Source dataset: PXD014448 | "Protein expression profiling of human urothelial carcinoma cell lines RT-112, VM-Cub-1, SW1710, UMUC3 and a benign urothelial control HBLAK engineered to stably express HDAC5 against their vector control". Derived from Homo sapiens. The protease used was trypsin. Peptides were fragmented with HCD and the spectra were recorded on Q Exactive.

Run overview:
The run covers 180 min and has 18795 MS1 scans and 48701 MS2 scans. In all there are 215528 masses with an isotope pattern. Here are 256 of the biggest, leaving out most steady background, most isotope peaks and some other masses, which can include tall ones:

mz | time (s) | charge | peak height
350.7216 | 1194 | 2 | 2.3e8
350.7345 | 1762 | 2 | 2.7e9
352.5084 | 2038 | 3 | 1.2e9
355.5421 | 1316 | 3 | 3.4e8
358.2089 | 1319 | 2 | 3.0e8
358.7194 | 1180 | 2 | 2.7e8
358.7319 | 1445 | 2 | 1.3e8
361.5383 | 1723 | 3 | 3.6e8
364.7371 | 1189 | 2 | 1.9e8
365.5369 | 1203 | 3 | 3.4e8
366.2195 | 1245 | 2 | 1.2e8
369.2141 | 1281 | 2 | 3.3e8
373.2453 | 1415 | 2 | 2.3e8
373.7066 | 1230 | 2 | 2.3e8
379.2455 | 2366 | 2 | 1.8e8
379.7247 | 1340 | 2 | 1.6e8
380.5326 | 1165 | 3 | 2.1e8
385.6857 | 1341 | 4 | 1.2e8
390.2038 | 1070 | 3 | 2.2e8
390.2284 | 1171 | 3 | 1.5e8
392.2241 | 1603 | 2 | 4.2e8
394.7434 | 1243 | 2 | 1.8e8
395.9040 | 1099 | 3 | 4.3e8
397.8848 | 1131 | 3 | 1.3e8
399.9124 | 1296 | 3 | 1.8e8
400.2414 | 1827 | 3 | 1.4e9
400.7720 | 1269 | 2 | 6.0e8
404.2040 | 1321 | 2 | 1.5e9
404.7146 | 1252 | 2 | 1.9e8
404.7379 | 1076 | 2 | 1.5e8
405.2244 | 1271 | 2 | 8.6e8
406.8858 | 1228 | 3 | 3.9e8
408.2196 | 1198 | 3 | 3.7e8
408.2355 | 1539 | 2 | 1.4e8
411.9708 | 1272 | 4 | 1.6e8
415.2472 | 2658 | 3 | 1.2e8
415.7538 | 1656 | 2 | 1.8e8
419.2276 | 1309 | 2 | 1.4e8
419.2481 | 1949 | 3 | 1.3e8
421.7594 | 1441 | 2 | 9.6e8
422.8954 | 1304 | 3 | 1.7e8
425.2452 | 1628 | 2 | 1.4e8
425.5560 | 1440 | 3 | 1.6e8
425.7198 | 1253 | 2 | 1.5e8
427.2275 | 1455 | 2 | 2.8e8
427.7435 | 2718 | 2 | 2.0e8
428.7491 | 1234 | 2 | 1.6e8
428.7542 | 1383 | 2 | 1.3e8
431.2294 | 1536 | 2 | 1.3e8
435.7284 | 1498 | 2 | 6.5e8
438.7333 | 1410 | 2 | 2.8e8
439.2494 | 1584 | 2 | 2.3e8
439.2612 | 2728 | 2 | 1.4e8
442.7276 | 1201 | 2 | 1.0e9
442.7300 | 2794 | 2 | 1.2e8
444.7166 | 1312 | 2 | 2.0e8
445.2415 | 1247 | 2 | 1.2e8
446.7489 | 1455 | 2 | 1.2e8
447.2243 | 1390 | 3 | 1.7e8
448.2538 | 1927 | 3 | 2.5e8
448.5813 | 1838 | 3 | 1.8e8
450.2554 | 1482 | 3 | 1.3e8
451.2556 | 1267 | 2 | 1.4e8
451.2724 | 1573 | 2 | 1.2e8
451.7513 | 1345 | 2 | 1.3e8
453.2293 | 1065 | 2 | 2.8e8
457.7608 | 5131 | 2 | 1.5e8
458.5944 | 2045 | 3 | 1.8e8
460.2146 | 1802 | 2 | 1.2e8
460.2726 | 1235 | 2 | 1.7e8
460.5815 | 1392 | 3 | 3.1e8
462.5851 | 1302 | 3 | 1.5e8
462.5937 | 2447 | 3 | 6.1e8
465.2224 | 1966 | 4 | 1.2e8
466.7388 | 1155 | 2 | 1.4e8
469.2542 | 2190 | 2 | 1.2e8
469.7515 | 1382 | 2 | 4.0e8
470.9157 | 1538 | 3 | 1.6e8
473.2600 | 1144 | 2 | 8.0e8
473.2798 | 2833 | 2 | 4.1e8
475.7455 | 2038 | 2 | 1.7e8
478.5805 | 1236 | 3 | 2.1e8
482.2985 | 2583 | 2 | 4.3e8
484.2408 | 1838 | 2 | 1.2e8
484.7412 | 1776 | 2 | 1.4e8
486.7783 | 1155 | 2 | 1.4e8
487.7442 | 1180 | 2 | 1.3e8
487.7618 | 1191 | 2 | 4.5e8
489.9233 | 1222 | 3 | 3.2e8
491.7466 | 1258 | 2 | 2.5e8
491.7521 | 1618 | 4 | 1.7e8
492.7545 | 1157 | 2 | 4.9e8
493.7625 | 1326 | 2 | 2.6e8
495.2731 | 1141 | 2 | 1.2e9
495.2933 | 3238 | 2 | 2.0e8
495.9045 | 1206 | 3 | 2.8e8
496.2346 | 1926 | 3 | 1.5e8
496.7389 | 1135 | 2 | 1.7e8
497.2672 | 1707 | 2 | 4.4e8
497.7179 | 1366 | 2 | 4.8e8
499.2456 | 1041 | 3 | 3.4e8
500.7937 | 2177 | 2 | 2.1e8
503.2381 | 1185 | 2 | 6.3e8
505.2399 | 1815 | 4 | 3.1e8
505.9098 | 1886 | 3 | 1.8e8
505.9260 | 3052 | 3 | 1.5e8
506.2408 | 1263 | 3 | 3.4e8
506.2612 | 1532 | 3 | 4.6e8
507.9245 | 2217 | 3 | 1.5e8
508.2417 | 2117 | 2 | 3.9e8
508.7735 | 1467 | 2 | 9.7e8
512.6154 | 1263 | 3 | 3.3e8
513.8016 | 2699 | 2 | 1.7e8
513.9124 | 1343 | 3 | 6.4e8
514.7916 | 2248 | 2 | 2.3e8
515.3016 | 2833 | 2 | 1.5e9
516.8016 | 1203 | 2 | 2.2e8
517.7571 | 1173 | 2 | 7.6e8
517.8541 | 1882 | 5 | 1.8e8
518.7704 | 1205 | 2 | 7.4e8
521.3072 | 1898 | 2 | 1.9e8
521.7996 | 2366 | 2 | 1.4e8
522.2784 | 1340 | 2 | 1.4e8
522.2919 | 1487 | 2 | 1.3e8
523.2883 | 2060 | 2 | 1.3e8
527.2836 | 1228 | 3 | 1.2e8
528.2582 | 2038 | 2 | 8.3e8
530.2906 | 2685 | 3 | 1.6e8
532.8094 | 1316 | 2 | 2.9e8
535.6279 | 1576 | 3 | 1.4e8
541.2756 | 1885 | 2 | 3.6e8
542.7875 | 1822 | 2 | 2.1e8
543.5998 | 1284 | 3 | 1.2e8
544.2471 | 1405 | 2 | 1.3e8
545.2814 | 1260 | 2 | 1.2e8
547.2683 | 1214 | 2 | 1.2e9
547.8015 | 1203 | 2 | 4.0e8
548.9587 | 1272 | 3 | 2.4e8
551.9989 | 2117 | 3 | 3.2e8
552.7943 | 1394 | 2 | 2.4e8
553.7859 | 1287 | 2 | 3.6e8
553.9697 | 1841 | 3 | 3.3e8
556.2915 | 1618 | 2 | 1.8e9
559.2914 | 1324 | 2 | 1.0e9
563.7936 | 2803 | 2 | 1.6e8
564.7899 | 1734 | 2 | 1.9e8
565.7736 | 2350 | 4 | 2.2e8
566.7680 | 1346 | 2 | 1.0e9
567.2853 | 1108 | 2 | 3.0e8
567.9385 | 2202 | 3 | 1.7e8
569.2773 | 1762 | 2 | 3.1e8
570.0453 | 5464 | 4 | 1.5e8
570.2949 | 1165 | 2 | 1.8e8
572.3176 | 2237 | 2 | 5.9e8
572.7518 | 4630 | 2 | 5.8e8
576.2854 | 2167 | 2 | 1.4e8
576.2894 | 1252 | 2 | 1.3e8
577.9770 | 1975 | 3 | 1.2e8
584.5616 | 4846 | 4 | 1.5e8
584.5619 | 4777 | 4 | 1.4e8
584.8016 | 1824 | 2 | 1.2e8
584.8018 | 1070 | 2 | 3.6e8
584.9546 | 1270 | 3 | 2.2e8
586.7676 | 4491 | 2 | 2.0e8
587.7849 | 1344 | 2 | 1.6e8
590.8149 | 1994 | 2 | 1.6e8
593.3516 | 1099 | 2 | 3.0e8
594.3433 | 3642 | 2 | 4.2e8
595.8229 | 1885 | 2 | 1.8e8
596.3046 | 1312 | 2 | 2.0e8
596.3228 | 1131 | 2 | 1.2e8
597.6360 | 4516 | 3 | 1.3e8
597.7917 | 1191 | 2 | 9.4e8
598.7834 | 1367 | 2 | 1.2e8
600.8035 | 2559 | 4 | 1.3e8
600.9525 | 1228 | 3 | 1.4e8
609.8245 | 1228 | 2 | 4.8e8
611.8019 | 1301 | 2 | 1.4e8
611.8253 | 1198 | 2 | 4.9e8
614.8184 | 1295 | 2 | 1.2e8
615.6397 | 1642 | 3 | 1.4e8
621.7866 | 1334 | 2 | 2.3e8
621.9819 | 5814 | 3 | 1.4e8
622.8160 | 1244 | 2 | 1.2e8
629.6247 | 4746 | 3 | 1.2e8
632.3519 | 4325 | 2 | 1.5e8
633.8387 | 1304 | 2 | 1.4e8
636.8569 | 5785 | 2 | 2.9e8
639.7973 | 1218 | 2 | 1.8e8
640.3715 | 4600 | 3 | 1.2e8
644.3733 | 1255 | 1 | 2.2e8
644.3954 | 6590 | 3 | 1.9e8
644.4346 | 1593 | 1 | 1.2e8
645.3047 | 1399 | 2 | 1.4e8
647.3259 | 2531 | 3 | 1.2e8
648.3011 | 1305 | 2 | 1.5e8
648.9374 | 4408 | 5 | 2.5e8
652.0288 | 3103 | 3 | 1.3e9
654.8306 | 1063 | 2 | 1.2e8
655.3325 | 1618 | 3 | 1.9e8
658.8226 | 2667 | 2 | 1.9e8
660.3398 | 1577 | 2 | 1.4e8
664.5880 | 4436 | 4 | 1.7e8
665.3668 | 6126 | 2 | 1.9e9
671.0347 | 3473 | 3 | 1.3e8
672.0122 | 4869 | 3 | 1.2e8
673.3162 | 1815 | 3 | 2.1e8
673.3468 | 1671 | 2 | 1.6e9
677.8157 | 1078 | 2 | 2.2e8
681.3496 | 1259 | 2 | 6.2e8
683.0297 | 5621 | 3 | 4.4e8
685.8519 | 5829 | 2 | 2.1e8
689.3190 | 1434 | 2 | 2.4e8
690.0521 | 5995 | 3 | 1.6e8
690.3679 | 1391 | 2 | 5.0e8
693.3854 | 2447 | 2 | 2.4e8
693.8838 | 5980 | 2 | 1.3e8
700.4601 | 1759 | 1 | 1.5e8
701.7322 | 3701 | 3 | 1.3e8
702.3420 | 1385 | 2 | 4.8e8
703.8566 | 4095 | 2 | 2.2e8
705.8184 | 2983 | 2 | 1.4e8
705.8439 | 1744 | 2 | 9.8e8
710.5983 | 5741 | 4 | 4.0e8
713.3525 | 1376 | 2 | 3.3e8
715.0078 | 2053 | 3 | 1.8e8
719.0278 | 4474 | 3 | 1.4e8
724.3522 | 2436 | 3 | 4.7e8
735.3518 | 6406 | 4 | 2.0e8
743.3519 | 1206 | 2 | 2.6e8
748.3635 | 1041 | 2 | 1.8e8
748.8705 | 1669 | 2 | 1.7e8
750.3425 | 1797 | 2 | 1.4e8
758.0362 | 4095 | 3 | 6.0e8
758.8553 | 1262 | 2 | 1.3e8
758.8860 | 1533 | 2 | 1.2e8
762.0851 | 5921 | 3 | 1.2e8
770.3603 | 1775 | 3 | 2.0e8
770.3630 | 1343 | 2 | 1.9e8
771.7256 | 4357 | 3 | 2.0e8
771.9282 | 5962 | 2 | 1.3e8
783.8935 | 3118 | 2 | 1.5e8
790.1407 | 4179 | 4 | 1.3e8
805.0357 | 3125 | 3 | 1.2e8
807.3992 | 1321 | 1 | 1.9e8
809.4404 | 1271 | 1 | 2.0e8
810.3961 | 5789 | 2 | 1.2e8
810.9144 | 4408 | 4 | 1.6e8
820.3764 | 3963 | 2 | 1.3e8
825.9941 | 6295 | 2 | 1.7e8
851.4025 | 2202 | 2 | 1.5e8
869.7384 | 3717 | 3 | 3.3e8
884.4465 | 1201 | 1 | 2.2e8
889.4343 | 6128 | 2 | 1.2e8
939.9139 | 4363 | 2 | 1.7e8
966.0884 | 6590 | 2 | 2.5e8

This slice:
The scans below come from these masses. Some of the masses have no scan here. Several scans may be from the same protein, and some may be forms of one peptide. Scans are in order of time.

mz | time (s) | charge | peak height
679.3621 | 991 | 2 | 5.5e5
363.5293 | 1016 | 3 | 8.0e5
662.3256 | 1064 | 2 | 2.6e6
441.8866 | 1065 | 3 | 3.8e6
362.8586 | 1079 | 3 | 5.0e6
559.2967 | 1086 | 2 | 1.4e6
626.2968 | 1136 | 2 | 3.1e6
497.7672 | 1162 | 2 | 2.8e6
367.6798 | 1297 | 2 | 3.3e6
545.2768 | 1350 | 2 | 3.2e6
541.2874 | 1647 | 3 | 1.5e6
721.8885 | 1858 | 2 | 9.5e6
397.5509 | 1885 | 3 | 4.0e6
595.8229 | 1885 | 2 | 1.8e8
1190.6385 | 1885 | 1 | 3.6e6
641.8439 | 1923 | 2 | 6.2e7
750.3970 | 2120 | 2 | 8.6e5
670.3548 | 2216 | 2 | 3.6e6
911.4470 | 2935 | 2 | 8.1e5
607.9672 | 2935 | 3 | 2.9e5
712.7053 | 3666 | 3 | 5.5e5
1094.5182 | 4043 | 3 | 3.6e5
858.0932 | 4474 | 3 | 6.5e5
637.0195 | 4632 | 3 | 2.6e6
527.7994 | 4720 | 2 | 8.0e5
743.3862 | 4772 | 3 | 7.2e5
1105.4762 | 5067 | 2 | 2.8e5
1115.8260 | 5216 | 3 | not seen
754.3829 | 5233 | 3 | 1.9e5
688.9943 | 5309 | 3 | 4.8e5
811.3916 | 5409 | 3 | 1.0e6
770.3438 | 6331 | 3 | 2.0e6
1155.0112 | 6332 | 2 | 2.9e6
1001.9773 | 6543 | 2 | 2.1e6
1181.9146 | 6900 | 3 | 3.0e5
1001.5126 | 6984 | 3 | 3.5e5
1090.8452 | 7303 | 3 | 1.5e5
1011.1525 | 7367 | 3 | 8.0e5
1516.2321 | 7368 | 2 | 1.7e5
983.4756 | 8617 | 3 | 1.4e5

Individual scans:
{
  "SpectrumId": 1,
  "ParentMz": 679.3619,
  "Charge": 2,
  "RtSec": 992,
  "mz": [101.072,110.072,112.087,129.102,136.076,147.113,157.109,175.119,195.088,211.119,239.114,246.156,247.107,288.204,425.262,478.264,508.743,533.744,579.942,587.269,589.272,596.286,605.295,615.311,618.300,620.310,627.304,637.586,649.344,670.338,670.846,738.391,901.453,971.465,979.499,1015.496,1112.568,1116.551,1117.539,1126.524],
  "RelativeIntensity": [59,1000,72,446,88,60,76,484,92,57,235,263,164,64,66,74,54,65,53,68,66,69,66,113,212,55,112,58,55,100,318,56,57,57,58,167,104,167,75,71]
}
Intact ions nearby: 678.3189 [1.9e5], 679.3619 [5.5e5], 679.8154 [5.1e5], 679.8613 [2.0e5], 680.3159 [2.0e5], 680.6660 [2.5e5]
Fragment ions:
y(1) 175.12
precursor-NH3^2+ 670.85
y(2) 246.16
b(9) 1112.57
y(1)-H2O 157.11
immonium R-NH3 112.09
immonium Q 101.07
Peptide matches:
- RKQQLAEEEAR, low
Source protein: Inverted formin-2 (INF2, Q27J81), if the peptide is right

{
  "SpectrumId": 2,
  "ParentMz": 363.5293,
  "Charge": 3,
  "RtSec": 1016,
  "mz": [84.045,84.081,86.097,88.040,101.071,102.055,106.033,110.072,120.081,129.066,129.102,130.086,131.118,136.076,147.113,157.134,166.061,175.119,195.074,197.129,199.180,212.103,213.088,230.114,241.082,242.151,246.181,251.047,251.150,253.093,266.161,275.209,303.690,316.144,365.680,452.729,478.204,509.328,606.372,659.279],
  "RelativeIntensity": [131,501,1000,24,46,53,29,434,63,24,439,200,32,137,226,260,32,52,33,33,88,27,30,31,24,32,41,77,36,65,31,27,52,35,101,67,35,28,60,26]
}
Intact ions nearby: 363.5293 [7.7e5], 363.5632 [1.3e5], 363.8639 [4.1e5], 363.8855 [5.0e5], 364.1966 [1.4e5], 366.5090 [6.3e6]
Fragment ions:
immonium L/I 86.10
immonium K-NH3 84.08
y(1)-H2O 129.10
immonium H 110.07
a(2) 157.13
y(1) 147.11
y(1)-NH3 130.09
immonium Y 136.08
y(7)^2+ 452.73
int. HD 253.09
y(2) 246.18
int. IH 251.15
immonium D 88.04
Peptide matches:
- AIHDKDYVK, fairly high
Source protein: Alpha-aminoadipic semialdehyde synthase, mitochondrial (AASS, Q9UDR5)

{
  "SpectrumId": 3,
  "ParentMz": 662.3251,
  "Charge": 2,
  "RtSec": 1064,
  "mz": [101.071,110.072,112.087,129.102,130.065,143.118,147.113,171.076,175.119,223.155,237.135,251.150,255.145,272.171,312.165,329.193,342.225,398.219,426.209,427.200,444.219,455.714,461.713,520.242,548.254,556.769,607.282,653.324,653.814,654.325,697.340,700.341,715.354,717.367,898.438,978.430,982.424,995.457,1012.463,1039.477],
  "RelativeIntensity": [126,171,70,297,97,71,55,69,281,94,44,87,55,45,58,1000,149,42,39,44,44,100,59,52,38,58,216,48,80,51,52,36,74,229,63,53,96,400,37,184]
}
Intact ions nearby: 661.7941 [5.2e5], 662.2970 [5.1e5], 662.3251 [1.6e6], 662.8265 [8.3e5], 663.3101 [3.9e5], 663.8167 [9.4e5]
Fragment ions:
y(3) 329.19
b(8) 995.46
y(1) 175.12
b(6) 717.37
y(5) 607.28
b(3) 342.23
y(8) 982.42
precursor-NH3^2+ 653.81
immonium R-NH3 112.09
y(3)-NH3 312.17
y(2)-NH3 255.15
b(8)-NH3 978.43
precursor-H2O^2+ 653.32
y(2) 272.17
y(4) 444.22
y(4)-H2O 426.21
b(6)-NH3 700.34
Peptide matches:
- KGRPYDYN[Deamidated]GPR, high
Source protein: Protein disulfide-isomerase A4 (PDIA4, P13667)

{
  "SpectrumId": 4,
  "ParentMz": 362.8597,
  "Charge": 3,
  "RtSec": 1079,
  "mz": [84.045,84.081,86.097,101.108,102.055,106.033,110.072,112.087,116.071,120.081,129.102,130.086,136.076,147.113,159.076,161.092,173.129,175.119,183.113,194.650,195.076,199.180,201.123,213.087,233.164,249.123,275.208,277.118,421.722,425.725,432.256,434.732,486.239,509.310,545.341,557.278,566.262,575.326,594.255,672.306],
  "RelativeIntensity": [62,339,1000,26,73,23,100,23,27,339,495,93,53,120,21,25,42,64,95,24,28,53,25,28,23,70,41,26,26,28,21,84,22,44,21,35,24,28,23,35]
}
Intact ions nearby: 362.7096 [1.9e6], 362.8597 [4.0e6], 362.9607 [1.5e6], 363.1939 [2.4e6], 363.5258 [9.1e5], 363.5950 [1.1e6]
Fragment ions:
immonium L/I 86.10
immonium H 110.07
y(1) 175.12
a(2) 199.18
y(6) 672.31
y(5) 557.28
immonium R-NH3 112.09
y(4) 486.24
Peptide matches:
- LLSTDASHSR, low
Source protein: Collagen alpha-1(XVII) chain (COL17A1, Q9UMD9), if the peptide is right

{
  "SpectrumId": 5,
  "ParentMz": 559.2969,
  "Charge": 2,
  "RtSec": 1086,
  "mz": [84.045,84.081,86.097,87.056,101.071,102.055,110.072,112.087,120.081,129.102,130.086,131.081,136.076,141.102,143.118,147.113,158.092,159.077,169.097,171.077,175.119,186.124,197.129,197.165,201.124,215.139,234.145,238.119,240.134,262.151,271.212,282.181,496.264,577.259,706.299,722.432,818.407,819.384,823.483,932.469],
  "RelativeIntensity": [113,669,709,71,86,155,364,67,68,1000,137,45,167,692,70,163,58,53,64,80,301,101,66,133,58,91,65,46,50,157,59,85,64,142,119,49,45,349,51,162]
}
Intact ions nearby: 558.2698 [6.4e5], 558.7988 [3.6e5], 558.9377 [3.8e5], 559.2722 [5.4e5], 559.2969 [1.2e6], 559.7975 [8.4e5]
Fragment ions:
immonium L/I 86.10
immonium K-NH3 84.08
y(7) 819.38
y(1) 175.12
y(8) 932.47
y(2) 262.15
immonium E 102.06
y(5) 577.26
y(6) 706.30
immonium E-H2O 84.05
b(1) 186.12
b(2)-NH3 282.18
immonium R-NH3 112.09
a(2) 271.21
y(1)-NH3 158.09
Peptide matches:
- [Carbamidomethyl]-KLLEGEESR, low
- K[Carbamidomethyl]LLEGEESR, very low
Localization is not certain.
Source protein: Vimentin (VIM, P08670) (or a close relative)

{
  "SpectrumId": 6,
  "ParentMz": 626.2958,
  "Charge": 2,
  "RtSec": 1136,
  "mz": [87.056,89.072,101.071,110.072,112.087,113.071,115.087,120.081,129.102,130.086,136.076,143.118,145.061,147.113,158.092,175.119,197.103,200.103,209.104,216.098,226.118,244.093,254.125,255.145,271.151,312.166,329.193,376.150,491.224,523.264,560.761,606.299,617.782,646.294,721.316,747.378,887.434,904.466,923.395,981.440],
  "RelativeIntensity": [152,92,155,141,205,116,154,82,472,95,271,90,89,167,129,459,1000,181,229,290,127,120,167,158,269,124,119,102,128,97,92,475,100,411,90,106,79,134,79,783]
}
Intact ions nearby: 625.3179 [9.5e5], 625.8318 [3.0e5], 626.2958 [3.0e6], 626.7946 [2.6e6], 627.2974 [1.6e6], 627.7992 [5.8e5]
Against scan 3, this peptide measures about 72.06 Da lighter. Shared peaks include that scan's y(1) and y(3). Moved by the same mass: scan 3's b(8) to 923.40 (b(7) here).
Fragment ions:
y(8) 981.44
y(5) 606.30
y(1) 175.12
b(5) 646.29
immonium Y 136.08
b(2) 271.15
immonium R-NH3 112.09
b(2)-NH3 254.13
y(2)-NH3 255.15
a(1) 87.06
y(1)-NH3 158.09
y(8)^2+ 491.22
y(3)-NH3 312.17
y(3) 329.19
int. PYD 376.15
precursor-NH3^2+ 617.78
y(9)-NH3^2+ 560.76
b(7) 923.40
Peptide matches:
- [Carbamidomethyl]-GRPYDYNGPR, medium
Source protein: Protein disulfide-isomerase A4 (PDIA4, P13667), if the peptide is right

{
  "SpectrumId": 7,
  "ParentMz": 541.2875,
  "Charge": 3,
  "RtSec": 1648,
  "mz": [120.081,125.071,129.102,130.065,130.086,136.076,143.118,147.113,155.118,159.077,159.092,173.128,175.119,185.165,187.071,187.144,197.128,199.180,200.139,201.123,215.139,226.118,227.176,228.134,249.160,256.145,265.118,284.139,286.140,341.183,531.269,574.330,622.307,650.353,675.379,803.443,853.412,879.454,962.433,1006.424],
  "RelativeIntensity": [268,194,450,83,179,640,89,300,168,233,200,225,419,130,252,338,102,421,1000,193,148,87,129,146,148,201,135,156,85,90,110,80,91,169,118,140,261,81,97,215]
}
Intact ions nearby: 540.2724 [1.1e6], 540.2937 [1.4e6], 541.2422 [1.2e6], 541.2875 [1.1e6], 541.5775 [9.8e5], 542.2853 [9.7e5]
Fragment ions:
immonium Y 136.08
y(1)-H2O 129.10
y(1) 147.11
b(2) 187.07
a(2) 159.08
y(1)-NH3 130.09
y(5) 650.35
int. PDK 341.18
b(3) 286.14
Peptide matches:
- DAVITSNGTLPDKYK, fairly high
Source protein: Alpha-aminoadipic semialdehyde synthase, mitochondrial (AASS, Q9UDR5)

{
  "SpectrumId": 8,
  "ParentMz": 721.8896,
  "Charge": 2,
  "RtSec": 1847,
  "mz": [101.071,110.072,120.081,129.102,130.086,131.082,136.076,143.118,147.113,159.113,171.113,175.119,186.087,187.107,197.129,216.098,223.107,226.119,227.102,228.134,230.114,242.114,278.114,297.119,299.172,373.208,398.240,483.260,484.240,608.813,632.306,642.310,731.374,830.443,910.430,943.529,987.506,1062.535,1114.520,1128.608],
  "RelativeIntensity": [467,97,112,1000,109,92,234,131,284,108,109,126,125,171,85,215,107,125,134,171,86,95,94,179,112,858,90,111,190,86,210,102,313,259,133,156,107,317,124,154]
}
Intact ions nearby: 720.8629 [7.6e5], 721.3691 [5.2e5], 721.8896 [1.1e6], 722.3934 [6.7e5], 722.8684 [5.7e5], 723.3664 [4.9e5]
Fragment ions:
y(1)-H2O 129.10
y(3) 373.21
immonium Q 101.07
y(6) 731.37
y(1) 147.11
y(7) 830.44
y(5) 632.31
y(4)-NH3 484.24
b(2) 187.11
y(8) 943.53
y(10) 1128.61
int. GQL 299.17
y(4)-H2O 483.26
y(1)-NH3 130.09
a(2) 159.11
int. GQLV 398.24
Peptide matches:
- VSQGQLVVMQPEK, high
Source protein: Protein disulfide-isomerase A4 (PDIA4, P13667)

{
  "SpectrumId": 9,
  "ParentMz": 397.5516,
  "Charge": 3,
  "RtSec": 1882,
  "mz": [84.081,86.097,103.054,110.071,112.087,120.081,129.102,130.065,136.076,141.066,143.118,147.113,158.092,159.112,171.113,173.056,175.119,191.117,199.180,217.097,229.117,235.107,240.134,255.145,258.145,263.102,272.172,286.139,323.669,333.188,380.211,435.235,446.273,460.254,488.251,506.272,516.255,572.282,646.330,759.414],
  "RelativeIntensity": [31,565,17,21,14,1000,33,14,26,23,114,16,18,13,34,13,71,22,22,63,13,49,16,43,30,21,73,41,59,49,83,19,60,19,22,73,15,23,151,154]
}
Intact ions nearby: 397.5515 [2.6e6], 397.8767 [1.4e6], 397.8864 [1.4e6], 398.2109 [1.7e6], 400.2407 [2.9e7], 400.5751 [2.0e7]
Fragment ions:
immonium L/I 86.10
y(1) 175.12
y(4) 446.27
y(3) 333.19
int. ASV 258.15
y(1)-NH3 158.09
int. ASV-H2O 240.13
immonium R-NH3 112.09
b(2) 229.12
Peptide matches:
- IDATSASVLASR, fairly high
Source protein: Protein disulfide-isomerase A4 (PDIA4, P13667)

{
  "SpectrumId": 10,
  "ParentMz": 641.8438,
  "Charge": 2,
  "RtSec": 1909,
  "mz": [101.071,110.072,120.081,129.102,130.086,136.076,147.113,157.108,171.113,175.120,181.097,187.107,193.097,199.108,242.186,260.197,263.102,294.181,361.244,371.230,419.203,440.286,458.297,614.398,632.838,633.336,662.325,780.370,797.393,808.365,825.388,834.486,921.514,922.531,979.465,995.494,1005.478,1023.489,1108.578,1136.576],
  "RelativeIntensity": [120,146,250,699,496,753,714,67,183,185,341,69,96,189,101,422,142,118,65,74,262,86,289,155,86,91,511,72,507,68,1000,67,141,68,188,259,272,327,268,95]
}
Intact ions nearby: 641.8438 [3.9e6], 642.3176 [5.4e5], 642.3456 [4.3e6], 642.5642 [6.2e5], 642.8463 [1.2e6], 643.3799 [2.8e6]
Fragment ions:
b(7) 825.39
immonium Y 136.08
y(1) 147.11
y(1)-H2O 129.10
b(6) 662.33
a(7) 797.39
y(1)-NH3 130.09
y(2) 260.20
int. PT-H2O 181.10
b(9) 1023.49
y(4) 458.30
b(9)-H2O 1005.48
a(10) 1108.58
b(3) 419.20
a(9) 995.49
immonium F 120.08
int. PT 199.11
int. PT-CO 171.11
int. FD 263.10
y(2)-H2O 242.19
b(10) 1136.58
precursor-H2O^2+ 13C 633.34
precursor-H2O^2+ 632.84
y(4)-H2O 440.29
int. VS 187.11
b(7)-NH3 808.37
y(3) 361.24
Peptide matches:
- RFDVSGYPTLK, low
- RFDVSGYPTIK, low
Mass alone cannot separate the I and L versions.
Source protein: Protein disulfide-isomerase A4 (PDIA4, P13667)

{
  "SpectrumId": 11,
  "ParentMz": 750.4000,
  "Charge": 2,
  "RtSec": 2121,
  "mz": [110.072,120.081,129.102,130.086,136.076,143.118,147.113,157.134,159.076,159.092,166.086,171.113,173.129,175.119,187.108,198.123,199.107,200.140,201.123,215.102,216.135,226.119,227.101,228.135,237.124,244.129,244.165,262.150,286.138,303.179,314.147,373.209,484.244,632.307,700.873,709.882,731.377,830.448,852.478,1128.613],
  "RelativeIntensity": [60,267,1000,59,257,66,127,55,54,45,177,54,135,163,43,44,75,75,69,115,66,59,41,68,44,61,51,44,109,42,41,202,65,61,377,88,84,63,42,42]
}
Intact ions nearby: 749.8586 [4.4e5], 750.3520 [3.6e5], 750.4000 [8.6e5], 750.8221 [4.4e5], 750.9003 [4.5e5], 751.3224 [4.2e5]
Compared with scan 8, the neutral mass is about 57.02 Da heavier. The peaks in common include that scan's y(1), y(3), y(5), y(6), y(7) and y(10). Shifted by that mass: that scan's b(2) to 244.13.
Fragment ions:
a(1) 129.10
y(3) 373.21
y(1) 147.11
y(6) 731.38
int. PE-CO 199.11
a(2) 216.14
y(4)-NH3 484.24
y(7) 830.45
y(5) 632.31
b(2) 244.13
b(2)-H2O 226.12
y(1)-NH3 130.09
y(10) 1128.61
int. QGQ 314.15
int. PE 227.10
Peptide matches:
- [Carbamidomethyl]-VSQGQLVVMQPEK, medium
Source protein: Protein disulfide-isomerase A4 (PDIA4, P13667), if the peptide is right

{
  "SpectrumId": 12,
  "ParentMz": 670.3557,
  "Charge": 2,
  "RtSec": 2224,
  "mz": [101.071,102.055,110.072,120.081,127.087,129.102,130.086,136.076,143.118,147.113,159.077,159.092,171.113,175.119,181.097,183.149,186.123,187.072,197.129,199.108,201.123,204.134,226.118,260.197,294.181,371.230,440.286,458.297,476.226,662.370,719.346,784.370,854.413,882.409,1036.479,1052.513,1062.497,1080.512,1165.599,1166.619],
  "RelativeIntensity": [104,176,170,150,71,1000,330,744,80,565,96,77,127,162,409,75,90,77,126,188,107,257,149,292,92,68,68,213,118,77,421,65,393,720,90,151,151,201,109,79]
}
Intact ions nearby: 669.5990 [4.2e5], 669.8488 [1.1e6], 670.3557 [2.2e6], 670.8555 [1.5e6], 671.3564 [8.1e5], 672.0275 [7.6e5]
Fragment ions:
y(1)-H2O 129.10
immonium Y 136.08
b(7) 882.41
y(1) 147.11
b(6) 719.35
int. PT-H2O 181.10
a(7) 854.41
y(1)-NH3 130.09
y(2) 260.20
y(4) 458.30
b(9) 1080.51
int. PT 199.11
a(9) 1052.51
b(9)-H2O 1062.50
immonium F 120.08
int. PT-CO 171.11
b(3) 476.23
y(4)-H2O 440.29
Peptide matches:
- [Carbamidomethyl]-RFDVSGYPTLK, very low
- [Carbamidomethyl]-RFDVSGYPTIK, very low
Mass alone cannot separate the I and L versions.
Source protein: Protein disulfide-isomerase A4 (PDIA4, P13667), if the peptide is right

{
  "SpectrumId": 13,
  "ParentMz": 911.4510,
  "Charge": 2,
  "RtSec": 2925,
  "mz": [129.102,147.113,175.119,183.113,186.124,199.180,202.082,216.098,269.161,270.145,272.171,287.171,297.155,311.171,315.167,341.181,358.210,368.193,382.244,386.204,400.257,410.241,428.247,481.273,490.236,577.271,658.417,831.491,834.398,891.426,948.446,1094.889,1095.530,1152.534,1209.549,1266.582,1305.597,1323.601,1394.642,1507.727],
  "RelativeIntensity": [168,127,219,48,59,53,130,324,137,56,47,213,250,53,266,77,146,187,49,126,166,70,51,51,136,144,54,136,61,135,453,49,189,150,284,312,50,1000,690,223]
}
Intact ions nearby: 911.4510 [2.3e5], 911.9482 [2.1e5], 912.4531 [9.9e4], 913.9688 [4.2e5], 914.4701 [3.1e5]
Fragment ions:
y(17) 1323.60
y(18) 1394.64
y(12) 948.45
y(16) 1266.58
y(15) 1209.55
b(4) 315.17
b(4)-H2O 297.16
y(19) 1507.73
y(1) 175.12
a(4) 287.17
y(13) 1095.53
a(5) 400.26
y(14) 1152.53
y(7) 577.27
y(6) 490.24
y(11) 891.43
b(3) 202.08
b(5)-H2O 410.24
y(10) 834.40
b(5) 428.25
b(6)-H2O 481.27
y(17)-H2O 1305.60
Peptide matches:
- GGSLLAGGGGFGGGSLSGGGGSR, high
Source protein: Keratin, type I cytoskeletal 15 (KRT15, P19012) (or a close relative), a common contaminant

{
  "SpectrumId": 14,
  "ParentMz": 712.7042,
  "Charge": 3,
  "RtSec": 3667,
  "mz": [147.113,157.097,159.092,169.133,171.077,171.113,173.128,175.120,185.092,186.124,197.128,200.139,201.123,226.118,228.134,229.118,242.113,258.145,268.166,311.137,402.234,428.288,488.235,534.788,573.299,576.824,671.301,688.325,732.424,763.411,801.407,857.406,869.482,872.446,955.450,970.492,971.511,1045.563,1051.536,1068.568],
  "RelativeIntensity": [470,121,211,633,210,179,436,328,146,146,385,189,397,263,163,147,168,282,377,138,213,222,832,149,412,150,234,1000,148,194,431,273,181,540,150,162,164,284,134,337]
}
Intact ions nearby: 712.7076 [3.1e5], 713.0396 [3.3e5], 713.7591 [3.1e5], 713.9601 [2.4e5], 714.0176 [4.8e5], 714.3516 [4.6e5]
Fragment ions:
y(7) 688.33
y(9) 872.45
y(1) 147.11
y(8) 801.41
y(6) 573.30
int. PVA 268.17
y(11) 1068.57
y(7)-NH3 671.30
y(4) 402.23
b(2) 200.14
y(10) 971.51
b(8) 955.45
y(11)^2+ 534.79
y(11)-NH3 1051.54
Peptide matches:
- AKNTFYETLPVAIN[Deamidated]GNGPTK, fairly high
- AKNTFYETLPVAINGN[Deamidated]GPTK, very low
Localization is not certain.
Source protein: Procollagen-lysine,2-oxoglutarate 5-dioxygenase 2 (PLOD2, O00469)

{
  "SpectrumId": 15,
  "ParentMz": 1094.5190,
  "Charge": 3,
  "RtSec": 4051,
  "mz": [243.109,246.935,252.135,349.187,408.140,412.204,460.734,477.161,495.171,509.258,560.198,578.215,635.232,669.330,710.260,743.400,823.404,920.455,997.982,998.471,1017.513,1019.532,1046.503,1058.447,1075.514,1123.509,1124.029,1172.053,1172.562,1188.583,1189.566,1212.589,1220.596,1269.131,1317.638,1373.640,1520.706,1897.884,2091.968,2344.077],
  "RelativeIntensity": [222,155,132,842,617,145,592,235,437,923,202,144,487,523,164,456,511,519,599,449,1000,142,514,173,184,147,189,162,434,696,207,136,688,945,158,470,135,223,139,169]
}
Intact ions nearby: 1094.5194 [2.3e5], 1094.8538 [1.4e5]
Fragment ions:
y(16)^2+ 920.46
y(14)^2+ 823.40
y(21)-H2O^2+ 1172.56
Peptide matches:
- HHSDGSVSLSGHLQPPPVTTEQHGARYAC[Carbamidomethyl]R, very low

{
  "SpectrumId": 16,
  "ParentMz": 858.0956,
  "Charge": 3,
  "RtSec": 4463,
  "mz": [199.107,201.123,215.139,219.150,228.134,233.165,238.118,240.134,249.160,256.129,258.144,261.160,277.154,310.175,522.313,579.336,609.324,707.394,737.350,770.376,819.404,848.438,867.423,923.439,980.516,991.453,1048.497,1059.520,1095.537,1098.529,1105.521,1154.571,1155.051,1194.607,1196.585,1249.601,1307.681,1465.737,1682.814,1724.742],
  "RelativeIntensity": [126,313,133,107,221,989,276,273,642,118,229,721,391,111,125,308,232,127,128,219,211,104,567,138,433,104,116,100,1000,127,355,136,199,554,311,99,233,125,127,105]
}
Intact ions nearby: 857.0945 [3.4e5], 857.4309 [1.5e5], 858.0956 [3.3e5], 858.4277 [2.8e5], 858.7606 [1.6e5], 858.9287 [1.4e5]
Fragment ions:
y(9) 1095.54
y(7) 867.42
y(10) 1194.61
y(8) 980.52
b(2) 201.12
y(5) 579.34
int. TGP-H2O 238.12
b(3)-H2O 240.13
y(11) 1307.68
b(3) 258.14
y(16)^2+ 923.44
int. TL 215.14
y(6) 707.39
y(15) 1682.81
int. PT 199.11
y(4) 522.31
y(13) 1465.74
int. TGP 256.13
Peptide matches:
- VTGPTATVYGC[Carbamidomethyl]GTLVDLC[Carbamidomethyl]QGPHLR, high
Source protein: Threonine--tRNA ligase, mitochondrial (TARS2, Q9BW92)

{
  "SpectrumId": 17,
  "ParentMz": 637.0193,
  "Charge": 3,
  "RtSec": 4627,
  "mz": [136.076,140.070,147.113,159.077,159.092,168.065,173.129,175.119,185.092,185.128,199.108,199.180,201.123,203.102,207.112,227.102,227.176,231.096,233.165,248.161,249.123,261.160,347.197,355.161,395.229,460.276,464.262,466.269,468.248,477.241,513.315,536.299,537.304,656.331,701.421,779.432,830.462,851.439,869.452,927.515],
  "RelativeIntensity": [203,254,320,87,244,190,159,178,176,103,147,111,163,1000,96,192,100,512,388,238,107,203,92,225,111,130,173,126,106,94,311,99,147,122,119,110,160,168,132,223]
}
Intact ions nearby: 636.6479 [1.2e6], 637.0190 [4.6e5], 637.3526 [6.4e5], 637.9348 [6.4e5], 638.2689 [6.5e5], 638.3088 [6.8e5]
Fragment ions:
a(2) 233.17
y(1) 147.11
int. PEQ 355.16
y(8) 927.52
b(2) 261.16
y(8)^2+ 464.26
b(7)-H2O 851.44
y(7) 830.46
b(7) 869.45
y(4) 460.28
y(6) 701.42
int. LPEQ 468.25
Peptide matches:
- FLLHQETLPEQLLAEK, high
Source protein: Nuclear pore complex protein Nup133 (NUP133, Q8WUM0)

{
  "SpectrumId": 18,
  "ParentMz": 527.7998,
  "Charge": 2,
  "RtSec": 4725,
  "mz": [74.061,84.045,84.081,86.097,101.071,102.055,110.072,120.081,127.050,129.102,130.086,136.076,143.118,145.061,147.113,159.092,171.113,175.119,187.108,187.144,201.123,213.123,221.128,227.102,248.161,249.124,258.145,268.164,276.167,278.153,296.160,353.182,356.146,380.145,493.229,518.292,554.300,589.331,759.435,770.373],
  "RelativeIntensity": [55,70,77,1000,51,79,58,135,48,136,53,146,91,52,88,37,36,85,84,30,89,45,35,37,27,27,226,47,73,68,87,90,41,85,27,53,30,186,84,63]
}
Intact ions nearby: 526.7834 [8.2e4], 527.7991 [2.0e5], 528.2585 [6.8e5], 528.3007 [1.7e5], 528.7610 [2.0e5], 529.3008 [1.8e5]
Fragment ions:
immonium L/I 86.10
y(5) 589.33
int. IG-CO 143.12
b(4) 353.18
b(3) 296.16
y(1) 175.12
y(7) 759.44
immonium E 102.06
y(2) 276.17
a(1) 84.05
b(3)-H2O 278.15
immonium T 74.06
y(4) 518.29
immonium Q 101.07
a(3) 268.16
int. IG 171.11
Peptide matches:
- [Gln->pyro-Glu]-QAIGIALETR, high
Source protein: 26S proteasome non-ATPase regulatory subunit 1 (PSMD1, Q99460)

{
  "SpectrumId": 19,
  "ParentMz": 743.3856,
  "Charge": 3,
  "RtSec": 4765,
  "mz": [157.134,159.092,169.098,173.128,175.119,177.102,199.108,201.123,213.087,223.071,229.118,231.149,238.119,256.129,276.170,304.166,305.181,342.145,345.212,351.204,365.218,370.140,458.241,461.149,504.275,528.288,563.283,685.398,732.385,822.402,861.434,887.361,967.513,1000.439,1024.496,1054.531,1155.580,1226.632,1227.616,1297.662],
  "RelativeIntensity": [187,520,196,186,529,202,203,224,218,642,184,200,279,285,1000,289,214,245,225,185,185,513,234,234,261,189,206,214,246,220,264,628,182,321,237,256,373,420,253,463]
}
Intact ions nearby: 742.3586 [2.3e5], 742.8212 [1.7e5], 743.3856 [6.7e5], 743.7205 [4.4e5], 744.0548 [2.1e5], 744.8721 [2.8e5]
Fragment ions:
a(2) 276.17
y(12) 1297.66
y(11) 1226.63
y(10) 1155.58
b(2) 304.17
int. ASP 256.13
int. ASP-H2O 238.12
y(9) 1054.53
b(4)-H2O 458.24
b(5) 563.28
y(8) 967.51
Peptide matches:
- [Carbamidomethyl]-VFTASPASIAATSFSEDTLKK, low
Source protein: Collagen alpha-1(XVII) chain (COL17A1, Q9UMD9), if the peptide is right

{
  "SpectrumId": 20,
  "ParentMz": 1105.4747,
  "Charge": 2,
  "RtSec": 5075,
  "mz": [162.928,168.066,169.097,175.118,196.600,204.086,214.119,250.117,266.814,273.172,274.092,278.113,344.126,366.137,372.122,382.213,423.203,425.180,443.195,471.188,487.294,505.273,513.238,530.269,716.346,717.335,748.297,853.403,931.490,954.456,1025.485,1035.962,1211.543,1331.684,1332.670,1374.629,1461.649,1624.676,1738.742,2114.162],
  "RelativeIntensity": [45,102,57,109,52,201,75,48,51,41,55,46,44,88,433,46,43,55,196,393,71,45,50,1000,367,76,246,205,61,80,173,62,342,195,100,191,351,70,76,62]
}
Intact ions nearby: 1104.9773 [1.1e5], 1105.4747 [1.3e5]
Fragment ions: no ion series assigned
Peptide matches: unidentified

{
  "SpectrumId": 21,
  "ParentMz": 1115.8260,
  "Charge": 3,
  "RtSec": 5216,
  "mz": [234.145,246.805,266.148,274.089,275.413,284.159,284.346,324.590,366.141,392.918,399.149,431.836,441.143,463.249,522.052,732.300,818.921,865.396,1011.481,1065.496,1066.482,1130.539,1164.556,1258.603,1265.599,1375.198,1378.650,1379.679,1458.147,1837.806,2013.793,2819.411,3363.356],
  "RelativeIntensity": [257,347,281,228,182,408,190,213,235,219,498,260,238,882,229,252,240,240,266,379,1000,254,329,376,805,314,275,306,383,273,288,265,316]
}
Fragment ions:
y(4) 463.25
y(11) 1265.60
int. PEGD 399.15
b(3)-H2O 284.16
y(9) 1065.50
y(10) 1164.56
y(17)^2+ 1011.48
y(2) 234.15
int. PEGDWF 732.30
y(7) 865.40
Peptide matches:
- LTSEPEGDWFC[Carbamidomethyl]PEC[Carbamidomethyl]EKITVAEC[Carbamidomethyl]IETQSK selected as M+2, fairly high
Source protein: MYND-type zinc finger-containing chromatin reader ZMYND8 (ZMYND8, Q9ULU4)

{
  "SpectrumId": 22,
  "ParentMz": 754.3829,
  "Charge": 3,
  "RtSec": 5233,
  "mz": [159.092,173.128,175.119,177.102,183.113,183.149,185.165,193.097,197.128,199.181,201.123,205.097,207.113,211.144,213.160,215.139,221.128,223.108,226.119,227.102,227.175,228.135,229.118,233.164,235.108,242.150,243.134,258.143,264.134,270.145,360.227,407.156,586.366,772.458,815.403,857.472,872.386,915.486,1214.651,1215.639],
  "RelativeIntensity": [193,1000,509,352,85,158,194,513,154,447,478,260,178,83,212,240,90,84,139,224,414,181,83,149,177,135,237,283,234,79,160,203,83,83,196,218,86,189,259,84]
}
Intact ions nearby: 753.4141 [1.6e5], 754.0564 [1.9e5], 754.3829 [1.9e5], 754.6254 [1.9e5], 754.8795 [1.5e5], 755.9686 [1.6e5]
Fragment ions: no ion series assigned
Peptide matches: none found

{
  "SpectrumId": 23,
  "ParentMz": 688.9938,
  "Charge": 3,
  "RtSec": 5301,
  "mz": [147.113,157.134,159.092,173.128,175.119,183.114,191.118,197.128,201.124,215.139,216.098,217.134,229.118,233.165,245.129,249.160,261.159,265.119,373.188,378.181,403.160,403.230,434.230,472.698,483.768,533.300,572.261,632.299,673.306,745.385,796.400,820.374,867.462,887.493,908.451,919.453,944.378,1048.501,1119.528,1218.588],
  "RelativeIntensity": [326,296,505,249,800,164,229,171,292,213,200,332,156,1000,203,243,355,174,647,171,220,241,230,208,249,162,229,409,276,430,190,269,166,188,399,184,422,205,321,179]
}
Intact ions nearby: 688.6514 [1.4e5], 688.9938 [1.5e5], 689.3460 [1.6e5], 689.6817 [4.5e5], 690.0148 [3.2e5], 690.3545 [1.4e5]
Fragment ions: no ion series assigned
Peptide matches: not identified

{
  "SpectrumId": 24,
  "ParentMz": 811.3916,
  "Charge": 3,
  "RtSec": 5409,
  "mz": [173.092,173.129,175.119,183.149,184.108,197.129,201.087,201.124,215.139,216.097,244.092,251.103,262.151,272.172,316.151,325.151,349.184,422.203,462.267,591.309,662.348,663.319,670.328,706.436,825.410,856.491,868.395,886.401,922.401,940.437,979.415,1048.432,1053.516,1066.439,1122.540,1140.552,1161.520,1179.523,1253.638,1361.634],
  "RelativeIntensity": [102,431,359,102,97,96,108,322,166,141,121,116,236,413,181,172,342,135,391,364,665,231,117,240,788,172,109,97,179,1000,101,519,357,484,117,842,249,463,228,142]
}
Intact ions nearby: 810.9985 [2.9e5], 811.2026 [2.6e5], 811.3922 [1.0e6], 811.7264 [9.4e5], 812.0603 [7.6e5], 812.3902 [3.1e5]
Fragment ions:
y(8) 940.44
y(10) 1140.55
y(7) 825.41
y(6) 662.35
b(13)-H2O 1048.43
b(13) 1066.44
b(14) 1179.52
int. SL-CO 173.13
y(4) 462.27
y(5) 591.31
y(1) 175.12
y(9) 1053.52
y(3) 349.18
int. SL 201.12
b(14)-H2O 1161.52
y(2) 262.15
y(11) 1253.64
int. SLD 316.15
b(4) 325.15
b(16)-H2O 1361.63
int. GAS 216.10
b(5) 422.20
y(10)-H2O 1122.54
int. AE 201.09
int. AE-CO 173.09
b(12) 979.42
Peptide matches:
- GPP[Oxidation]GPP[Oxidation]GASGDGSLLSLDYAELSSR, medium
Source protein: Collagen alpha-1(XVII) chain (COL17A1, Q9UMD9), if the peptide is right

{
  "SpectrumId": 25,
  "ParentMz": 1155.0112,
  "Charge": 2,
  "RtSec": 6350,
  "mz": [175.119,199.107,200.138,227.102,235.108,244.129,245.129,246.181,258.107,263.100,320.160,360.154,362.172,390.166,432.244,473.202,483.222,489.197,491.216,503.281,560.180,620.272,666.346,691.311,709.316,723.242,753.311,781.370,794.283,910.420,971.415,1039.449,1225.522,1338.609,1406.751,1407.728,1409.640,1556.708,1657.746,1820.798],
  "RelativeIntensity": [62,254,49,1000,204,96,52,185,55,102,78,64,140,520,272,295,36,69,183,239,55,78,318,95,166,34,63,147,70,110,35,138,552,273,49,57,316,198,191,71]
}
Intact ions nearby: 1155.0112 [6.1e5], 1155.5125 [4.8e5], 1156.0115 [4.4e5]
Fragment ions:
int. PE 227.10
y(11) 1225.52
int. PEY 390.17
y(6) 666.35
y(13) 1409.64
y(12) 1338.61
y(4) 432.24
int. PE-CO 199.11
y(5) 503.28
a(2) 235.11
y(14) 1556.71
y(15) 1657.75
y(2) 246.18
int. PEYT 491.22
int. PEYTFA 709.32
y(7) 781.37
y(9) 1039.45
y(8) 910.42
b(2) 263.10
int. TFA 320.16
y(16) 1820.80
b(4) 489.20
b(3) 360.15
b(6) 753.31
int. AGE 258.11
int. FP 245.13
int. YTFA 483.22
b(8) 971.42
Peptide matches:
- DFPEYTFAIADEEDYAGEVK, high
Source protein: Protein disulfide-isomerase A4 (PDIA4, P13667)

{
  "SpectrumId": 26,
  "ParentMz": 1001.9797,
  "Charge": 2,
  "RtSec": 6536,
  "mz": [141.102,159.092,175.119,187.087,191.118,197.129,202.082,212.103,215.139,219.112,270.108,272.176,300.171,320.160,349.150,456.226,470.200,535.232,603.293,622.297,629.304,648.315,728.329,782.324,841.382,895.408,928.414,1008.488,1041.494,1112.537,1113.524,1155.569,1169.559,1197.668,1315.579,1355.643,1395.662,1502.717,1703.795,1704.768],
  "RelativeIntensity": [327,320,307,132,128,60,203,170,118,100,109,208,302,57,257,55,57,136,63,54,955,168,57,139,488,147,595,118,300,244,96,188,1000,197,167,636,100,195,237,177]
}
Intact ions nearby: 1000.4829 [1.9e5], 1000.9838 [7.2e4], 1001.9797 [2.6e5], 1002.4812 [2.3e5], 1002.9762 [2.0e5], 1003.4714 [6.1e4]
Fragment ions:
y(11) 1169.56
y(5) 629.30
y(12) 1355.64
y(8) 928.41
y(7) 841.38
immonium W 159.09
y(1) 175.12
b(2) 300.17
y(9) 1041.49
int. SNF 349.15
y(10) 1112.54
y(15) 1703.80
a(2) 272.18
int. SN 202.08
y(13) 1502.72
b(5) 648.32
int. WSNF 535.23
int. PDG 270.11
Peptide matches:
- LWSNFWGALSPDGYYAR, high
Source protein: Procollagen-lysine,2-oxoglutarate 5-dioxygenase 2 (PLOD2, O00469)

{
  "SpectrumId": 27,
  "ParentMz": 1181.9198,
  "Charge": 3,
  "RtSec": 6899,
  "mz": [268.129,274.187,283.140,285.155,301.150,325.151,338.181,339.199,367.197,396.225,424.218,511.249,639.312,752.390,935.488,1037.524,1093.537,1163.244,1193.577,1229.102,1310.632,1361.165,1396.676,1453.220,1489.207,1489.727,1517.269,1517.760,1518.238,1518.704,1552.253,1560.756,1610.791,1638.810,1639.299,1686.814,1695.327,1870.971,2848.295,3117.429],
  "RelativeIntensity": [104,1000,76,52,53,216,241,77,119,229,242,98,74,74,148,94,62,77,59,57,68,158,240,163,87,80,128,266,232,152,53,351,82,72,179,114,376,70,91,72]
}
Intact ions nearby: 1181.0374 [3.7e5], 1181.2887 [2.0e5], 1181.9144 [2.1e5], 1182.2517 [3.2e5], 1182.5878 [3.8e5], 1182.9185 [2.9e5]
Fragment ions:
y(2) 274.19
y(32)^2+ 1695.33
y(29)^2+ 1560.76
b(5) 424.22
y(25)^2+ 1396.68
a(5) 396.23
b(4) 325.15
y(31)^2+ 13C 1639.30
y(26)^2+ 1453.22
y(24)^2+ 1361.17
y(16)^2+ 935.49
int. PP[Oxidation]GV 367.20
y(32)-NH3^2+ 1686.81
b(3) 268.13
b(6) 511.25
y(9) 1037.52
b(8) 639.31
b(9) 752.39
y(31)^2+ 1638.81
y(23)^2+ 1310.63
y(19)^2+ 1093.54
y(21)^2+ 1193.58
y(22)^2+ 1229.10
int. GVSG 301.15
y(29)-NH3^2+ 1552.25
Peptide matches:
- GPP[Oxidation]GVSGALATYAAENSDSFRSELISYLTSPDVR, low
Source protein: Collagen alpha-1(XVII) chain (COL17A1, Q9UMD9), if the peptide is right

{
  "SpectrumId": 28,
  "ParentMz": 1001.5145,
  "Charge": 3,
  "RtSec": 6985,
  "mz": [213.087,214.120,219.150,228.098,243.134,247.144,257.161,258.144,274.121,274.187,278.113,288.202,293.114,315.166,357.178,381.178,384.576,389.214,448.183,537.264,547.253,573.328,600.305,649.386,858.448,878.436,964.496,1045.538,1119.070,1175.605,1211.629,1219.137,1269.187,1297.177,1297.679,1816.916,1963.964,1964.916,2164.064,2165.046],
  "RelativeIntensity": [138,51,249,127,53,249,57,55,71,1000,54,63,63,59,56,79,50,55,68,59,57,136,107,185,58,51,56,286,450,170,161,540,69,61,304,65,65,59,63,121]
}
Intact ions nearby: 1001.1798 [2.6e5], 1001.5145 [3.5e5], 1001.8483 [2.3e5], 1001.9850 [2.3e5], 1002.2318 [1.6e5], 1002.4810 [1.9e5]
Fragment ions:
y(2) 274.19
y(22)^2+ 1219.14
y(20)^2+ 1119.07
y(24)^2+ 13C 1297.68
y(19)^2+ 1045.54
y(11)^2+ 649.39
y(21)^2+ 1175.61
b(3)-H2O 228.10
b(5)-H2O 448.18
y(24)^2+ 1297.18
y(15)^2+ 858.45
b(6)-H2O 547.25
y(2)-NH3 257.16
y(3) 389.21
int. GYG 278.11
Peptide matches:
- TSGYGVSLFSSSISSEDILAVLQRDDVR selected as M+1, fairly high
Source protein: Collagen alpha-1(XVII) chain (COL17A1, Q9UMD9)

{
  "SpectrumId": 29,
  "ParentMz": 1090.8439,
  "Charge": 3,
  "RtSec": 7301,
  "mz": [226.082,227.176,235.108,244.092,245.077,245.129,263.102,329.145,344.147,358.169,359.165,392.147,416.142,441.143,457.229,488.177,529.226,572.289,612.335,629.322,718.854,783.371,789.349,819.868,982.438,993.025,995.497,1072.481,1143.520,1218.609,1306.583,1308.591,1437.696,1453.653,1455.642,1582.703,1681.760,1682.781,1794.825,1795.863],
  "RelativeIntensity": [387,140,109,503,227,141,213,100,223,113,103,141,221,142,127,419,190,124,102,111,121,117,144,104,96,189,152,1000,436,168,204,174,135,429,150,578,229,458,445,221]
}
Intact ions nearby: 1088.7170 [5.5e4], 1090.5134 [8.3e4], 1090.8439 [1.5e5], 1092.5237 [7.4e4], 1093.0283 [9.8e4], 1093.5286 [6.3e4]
Fragment ions:
y(8) 1072.48
y(12) 1582.70
b(2) 244.09
y(14) 1794.83
y(9) 1143.52
y(11) 1453.65
b(4)-H2O 488.18
b(2)-H2O 226.08
y(13) 1681.76
int. DE 245.08
int. DEV 344.15
int. NDAD 416.14
int. FD 263.10
y(10) 1306.58
y(6) 789.35
int. FDE 392.15
int. II 227.18
y(4) 572.29
y(5) 629.32
int. YA 235.11
int. VND 329.15
Peptide matches:
- ENFDEVVNDADIILVEFYAPWC[Carbamidomethyl]GHC[Carbamidomethyl]KK selected as M+2, fairly high
Source protein: Protein disulfide-isomerase A4 (PDIA4, P13667)

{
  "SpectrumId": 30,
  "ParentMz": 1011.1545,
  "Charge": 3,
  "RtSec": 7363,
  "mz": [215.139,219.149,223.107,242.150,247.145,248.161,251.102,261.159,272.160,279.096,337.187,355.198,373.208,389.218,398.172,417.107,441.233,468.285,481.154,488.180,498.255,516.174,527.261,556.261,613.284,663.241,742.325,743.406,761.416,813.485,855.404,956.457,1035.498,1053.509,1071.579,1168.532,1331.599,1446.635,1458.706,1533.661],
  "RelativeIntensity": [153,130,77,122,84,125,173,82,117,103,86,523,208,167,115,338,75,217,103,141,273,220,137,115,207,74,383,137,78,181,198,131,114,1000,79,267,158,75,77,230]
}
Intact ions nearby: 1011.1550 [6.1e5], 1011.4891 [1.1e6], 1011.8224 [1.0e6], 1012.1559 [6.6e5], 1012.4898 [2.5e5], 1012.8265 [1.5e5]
Fragment ions:
y(9) 1053.51
b(4)-H2O 355.20
y(6) 742.33
y(4) 498.26
y(10) 1168.53
y(13) 1533.66
b(5)-H2O 468.29
b(4) 373.21
y(5) 613.28
y(7) 855.40
int. SY 251.10
int. IQF 389.22
y(11) 1331.60
int. LT 215.14
b(7)-H2O 743.41
y(9)^2+ 527.26
y(8) 956.46
int. FV-CO 219.15
y(2) 248.16
int. IQ 242.15
b(3) 272.16
int. SYF 398.17
int. PTIED 556.26
y(9)-H2O 1035.50
int. DY 279.10
int. SDYD 481.15
int. FV 247.15
int. FI 261.16
b(10)-H2O 1071.58
b(7) 761.42
int. SY-CO 223.11
int. PTIE 441.23
y(12) 1446.64
Peptide matches:
- SALTIQFIQSYFVSDYDPTIEDSYTK, high
Source protein: Ras-related protein R-Ras (RRAS, P10301)

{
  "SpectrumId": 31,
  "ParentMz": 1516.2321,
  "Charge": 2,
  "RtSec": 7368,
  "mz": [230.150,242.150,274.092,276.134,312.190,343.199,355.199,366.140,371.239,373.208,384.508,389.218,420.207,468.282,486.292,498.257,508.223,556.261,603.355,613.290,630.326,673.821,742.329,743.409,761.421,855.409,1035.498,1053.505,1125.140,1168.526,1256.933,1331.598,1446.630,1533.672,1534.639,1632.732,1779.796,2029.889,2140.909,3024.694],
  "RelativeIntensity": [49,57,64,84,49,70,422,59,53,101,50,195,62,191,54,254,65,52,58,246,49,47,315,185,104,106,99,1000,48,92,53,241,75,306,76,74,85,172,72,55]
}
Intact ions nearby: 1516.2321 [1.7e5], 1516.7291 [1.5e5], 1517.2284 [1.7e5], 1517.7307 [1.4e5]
Same neutral mass as scan 30, at another charge and at about the same time. Shared peaks include that scan's y(5), y(6), y(7), y(9), y(10), y(11), y(12) and y(13).
Fragment ions:
y(9) 1053.51
b(4)-H2O 355.20
y(6) 742.33
y(13) 1533.67
y(4) 498.26
y(5) 613.29
y(11) 1331.60
int. IQF 389.22
b(5)-H2O 468.28
b(7)-H2O 743.41
y(17) 2029.89
y(7) 855.41
b(7) 761.42
b(4) 373.21
y(9)-H2O 1035.50
y(10) 1168.53
y(15) 1779.80
int. QF 276.13
y(12) 1446.63
y(14) 1632.73
y(18)-NH3 2140.91
int. TIQ 343.20
int. IQ 242.15
b(5) 486.29
int. PTIED 556.26
y(2)-H2O 230.15
int. PTI 312.19
Peptide matches:
- SALTIQFIQSYFVSDYDPTIEDSYTK, high
Source protein: Ras-related protein R-Ras (RRAS, P10301)

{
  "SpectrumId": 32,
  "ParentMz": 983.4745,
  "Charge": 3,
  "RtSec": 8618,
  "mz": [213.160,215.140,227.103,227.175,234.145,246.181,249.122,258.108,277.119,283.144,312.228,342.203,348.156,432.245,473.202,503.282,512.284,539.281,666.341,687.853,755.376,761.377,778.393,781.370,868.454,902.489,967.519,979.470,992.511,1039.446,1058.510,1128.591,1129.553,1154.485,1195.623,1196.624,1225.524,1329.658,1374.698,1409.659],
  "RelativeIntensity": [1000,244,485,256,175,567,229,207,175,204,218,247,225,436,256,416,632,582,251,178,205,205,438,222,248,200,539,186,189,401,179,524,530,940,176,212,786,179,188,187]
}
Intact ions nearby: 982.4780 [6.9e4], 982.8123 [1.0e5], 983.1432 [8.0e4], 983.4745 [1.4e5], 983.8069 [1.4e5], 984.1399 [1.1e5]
Relative to scan 25, this peptide measures about 639.39 Da heavier. Recurring here: scan 25's y(2), y(4), y(5), y(6), y(7), y(9), y(11) and y(13). Shifted by that mass: scan 25's b(2) to 902.49 (b(8) here), b(4) to 1128.59 (b(10) here).
Fragment ions:
b(2) 213.16
y(10) 1154.49
y(11) 1225.52
y(2) 246.18
b(10) 1128.59
int. PE 227.10
y(4) 432.25
y(5) 503.28
y(9) 1039.45
y(6) 666.34
b(3) 342.20
int. TF 249.12
y(7) 781.37
int. AGE 258.11
b(13)-H2O^2+ 761.38
b(8) 902.49
b(12)-H2O 1374.70
y(13) 1409.66
b(12)-H2O^2+ 687.85
Peptide matches:
- VLEVAKDFPEYTFAIADEEDYAGEVK, high
Source protein: Protein disulfide-isomerase A4 (PDIA4, P13667)

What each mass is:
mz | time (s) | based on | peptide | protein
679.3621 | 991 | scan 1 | RKQQLAEEEAR (uncertain) | INF2, if the peptide is right
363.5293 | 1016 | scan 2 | AIHDKDYVK | AASS
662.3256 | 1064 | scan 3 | KGRPYDYN[Deamidated]GPR | PDIA4
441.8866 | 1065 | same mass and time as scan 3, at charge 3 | KGRPYDYN[Deamidated]GPR | PDIA4
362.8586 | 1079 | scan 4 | LLSTDASHSR (uncertain) | COL17A1, if the peptide is right
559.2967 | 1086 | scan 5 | [Carbamidomethyl]-KLLEGEESR (site uncertain) | VIM (or a close relative)
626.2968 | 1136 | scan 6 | [Carbamidomethyl]-GRPYDYNGPR (uncertain) | PDIA4, if the peptide is right
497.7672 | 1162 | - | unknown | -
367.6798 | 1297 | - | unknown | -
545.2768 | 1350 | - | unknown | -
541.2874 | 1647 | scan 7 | DAVITSNGTLPDKYK | AASS
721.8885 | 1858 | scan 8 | VSQGQLVVMQPEK | PDIA4
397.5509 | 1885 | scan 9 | IDATSASVLASR | PDIA4
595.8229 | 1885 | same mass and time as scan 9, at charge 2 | IDATSASVLASR | PDIA4
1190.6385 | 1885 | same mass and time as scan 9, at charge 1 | IDATSASVLASR | PDIA4
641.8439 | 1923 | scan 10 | RFDVSGYPTLK (I or L uncertain) | PDIA4
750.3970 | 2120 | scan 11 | [Carbamidomethyl]-VSQGQLVVMQPEK (uncertain) | PDIA4, if the peptide is right
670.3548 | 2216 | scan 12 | [Carbamidomethyl]-RFDVSGYPTLK (only a guess) | PDIA4, if the peptide is right
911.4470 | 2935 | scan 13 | GGSLLAGGGGFGGGSLSGGGGSR | KRT15 (or a close relative), a contaminant
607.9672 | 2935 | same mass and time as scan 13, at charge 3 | GGSLLAGGGGFGGGSLSGGGGSR | KRT15 (or a close relative), a contaminant
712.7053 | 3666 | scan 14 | AKNTFYETLPVAIN[Deamidated]GNGPTK (site uncertain) | PLOD2
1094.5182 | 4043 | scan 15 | HHSDGSVSLSGHLQPPPVTTEQHGARYAC[Carbamidomethyl]R (only a guess) | -
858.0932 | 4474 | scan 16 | VTGPTATVYGC[Carbamidomethyl]GTLVDLC[Carbamidomethyl]QGPHLR | TARS2
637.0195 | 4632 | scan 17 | FLLHQETLPEQLLAEK | NUP133
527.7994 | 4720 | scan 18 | [Gln->pyro-Glu]-QAIGIALETR | PSMD1
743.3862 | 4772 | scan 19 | [Carbamidomethyl]-VFTASPASIAATSFSEDTLKK (only a guess) | COL17A1, if the peptide is right
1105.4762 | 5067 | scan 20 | unknown | -
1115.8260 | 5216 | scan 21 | LTSEPEGDWFC[Carbamidomethyl]PEC[Carbamidomethyl]EKITVAEC[Carbamidomethyl]IETQSK selected as M+2 | ZMYND8
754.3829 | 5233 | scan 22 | unknown | -
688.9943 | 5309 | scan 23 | unknown | -
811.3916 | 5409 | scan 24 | GPP[Oxidation]GPP[Oxidation]GASGDGSLLSLDYAELSSR (uncertain) | COL17A1, if the peptide is right
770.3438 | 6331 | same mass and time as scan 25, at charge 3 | DFPEYTFAIADEEDYAGEVK | PDIA4
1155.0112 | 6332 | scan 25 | DFPEYTFAIADEEDYAGEVK | PDIA4
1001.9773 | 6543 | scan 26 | LWSNFWGALSPDGYYAR | PLOD2
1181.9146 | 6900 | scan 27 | GPP[Oxidation]GVSGALATYAAENSDSFRSELISYLTSPDVR (only a guess) | COL17A1, if the peptide is right
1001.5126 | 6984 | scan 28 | TSGYGVSLFSSSISSEDILAVLQRDDVR selected as M+1 | COL17A1
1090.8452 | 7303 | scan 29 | ENFDEVVNDADIILVEFYAPWC[Carbamidomethyl]GHC[Carbamidomethyl]KK selected as M+2 | PDIA4
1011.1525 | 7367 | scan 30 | SALTIQFIQSYFVSDYDPTIEDSYTK | RRAS
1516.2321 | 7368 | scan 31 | SALTIQFIQSYFVSDYDPTIEDSYTK | RRAS
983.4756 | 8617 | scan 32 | VLEVAKDFPEYTFAIADEEDYAGEVK | PDIA4

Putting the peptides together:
- Scans 2 and 7: 2 peptides of Alpha-aminoadipic semialdehyde synthase, mitochondrial (AASS, Q9UDR5). These scans cover residues 66-74 and 446-460 of its 926 residues.
- Scans 3, 8, 9, 10, 25, 29 and 32: 7 peptides of Protein disulfide-isomerase A4 (PDIA4, P13667). These scans cover residues 120-141, 185-211, 260-270, 350-362 and 438-463 of its 645 residues. Scans 6, 11 and 12 may belong here too.
- Scans 14 and 26: 2 peptides of Procollagen-lysine,2-oxoglutarate 5-dioxygenase 2 (PLOD2, O00469). These scans cover residues 240-259 and 424-440 of its 737 residues.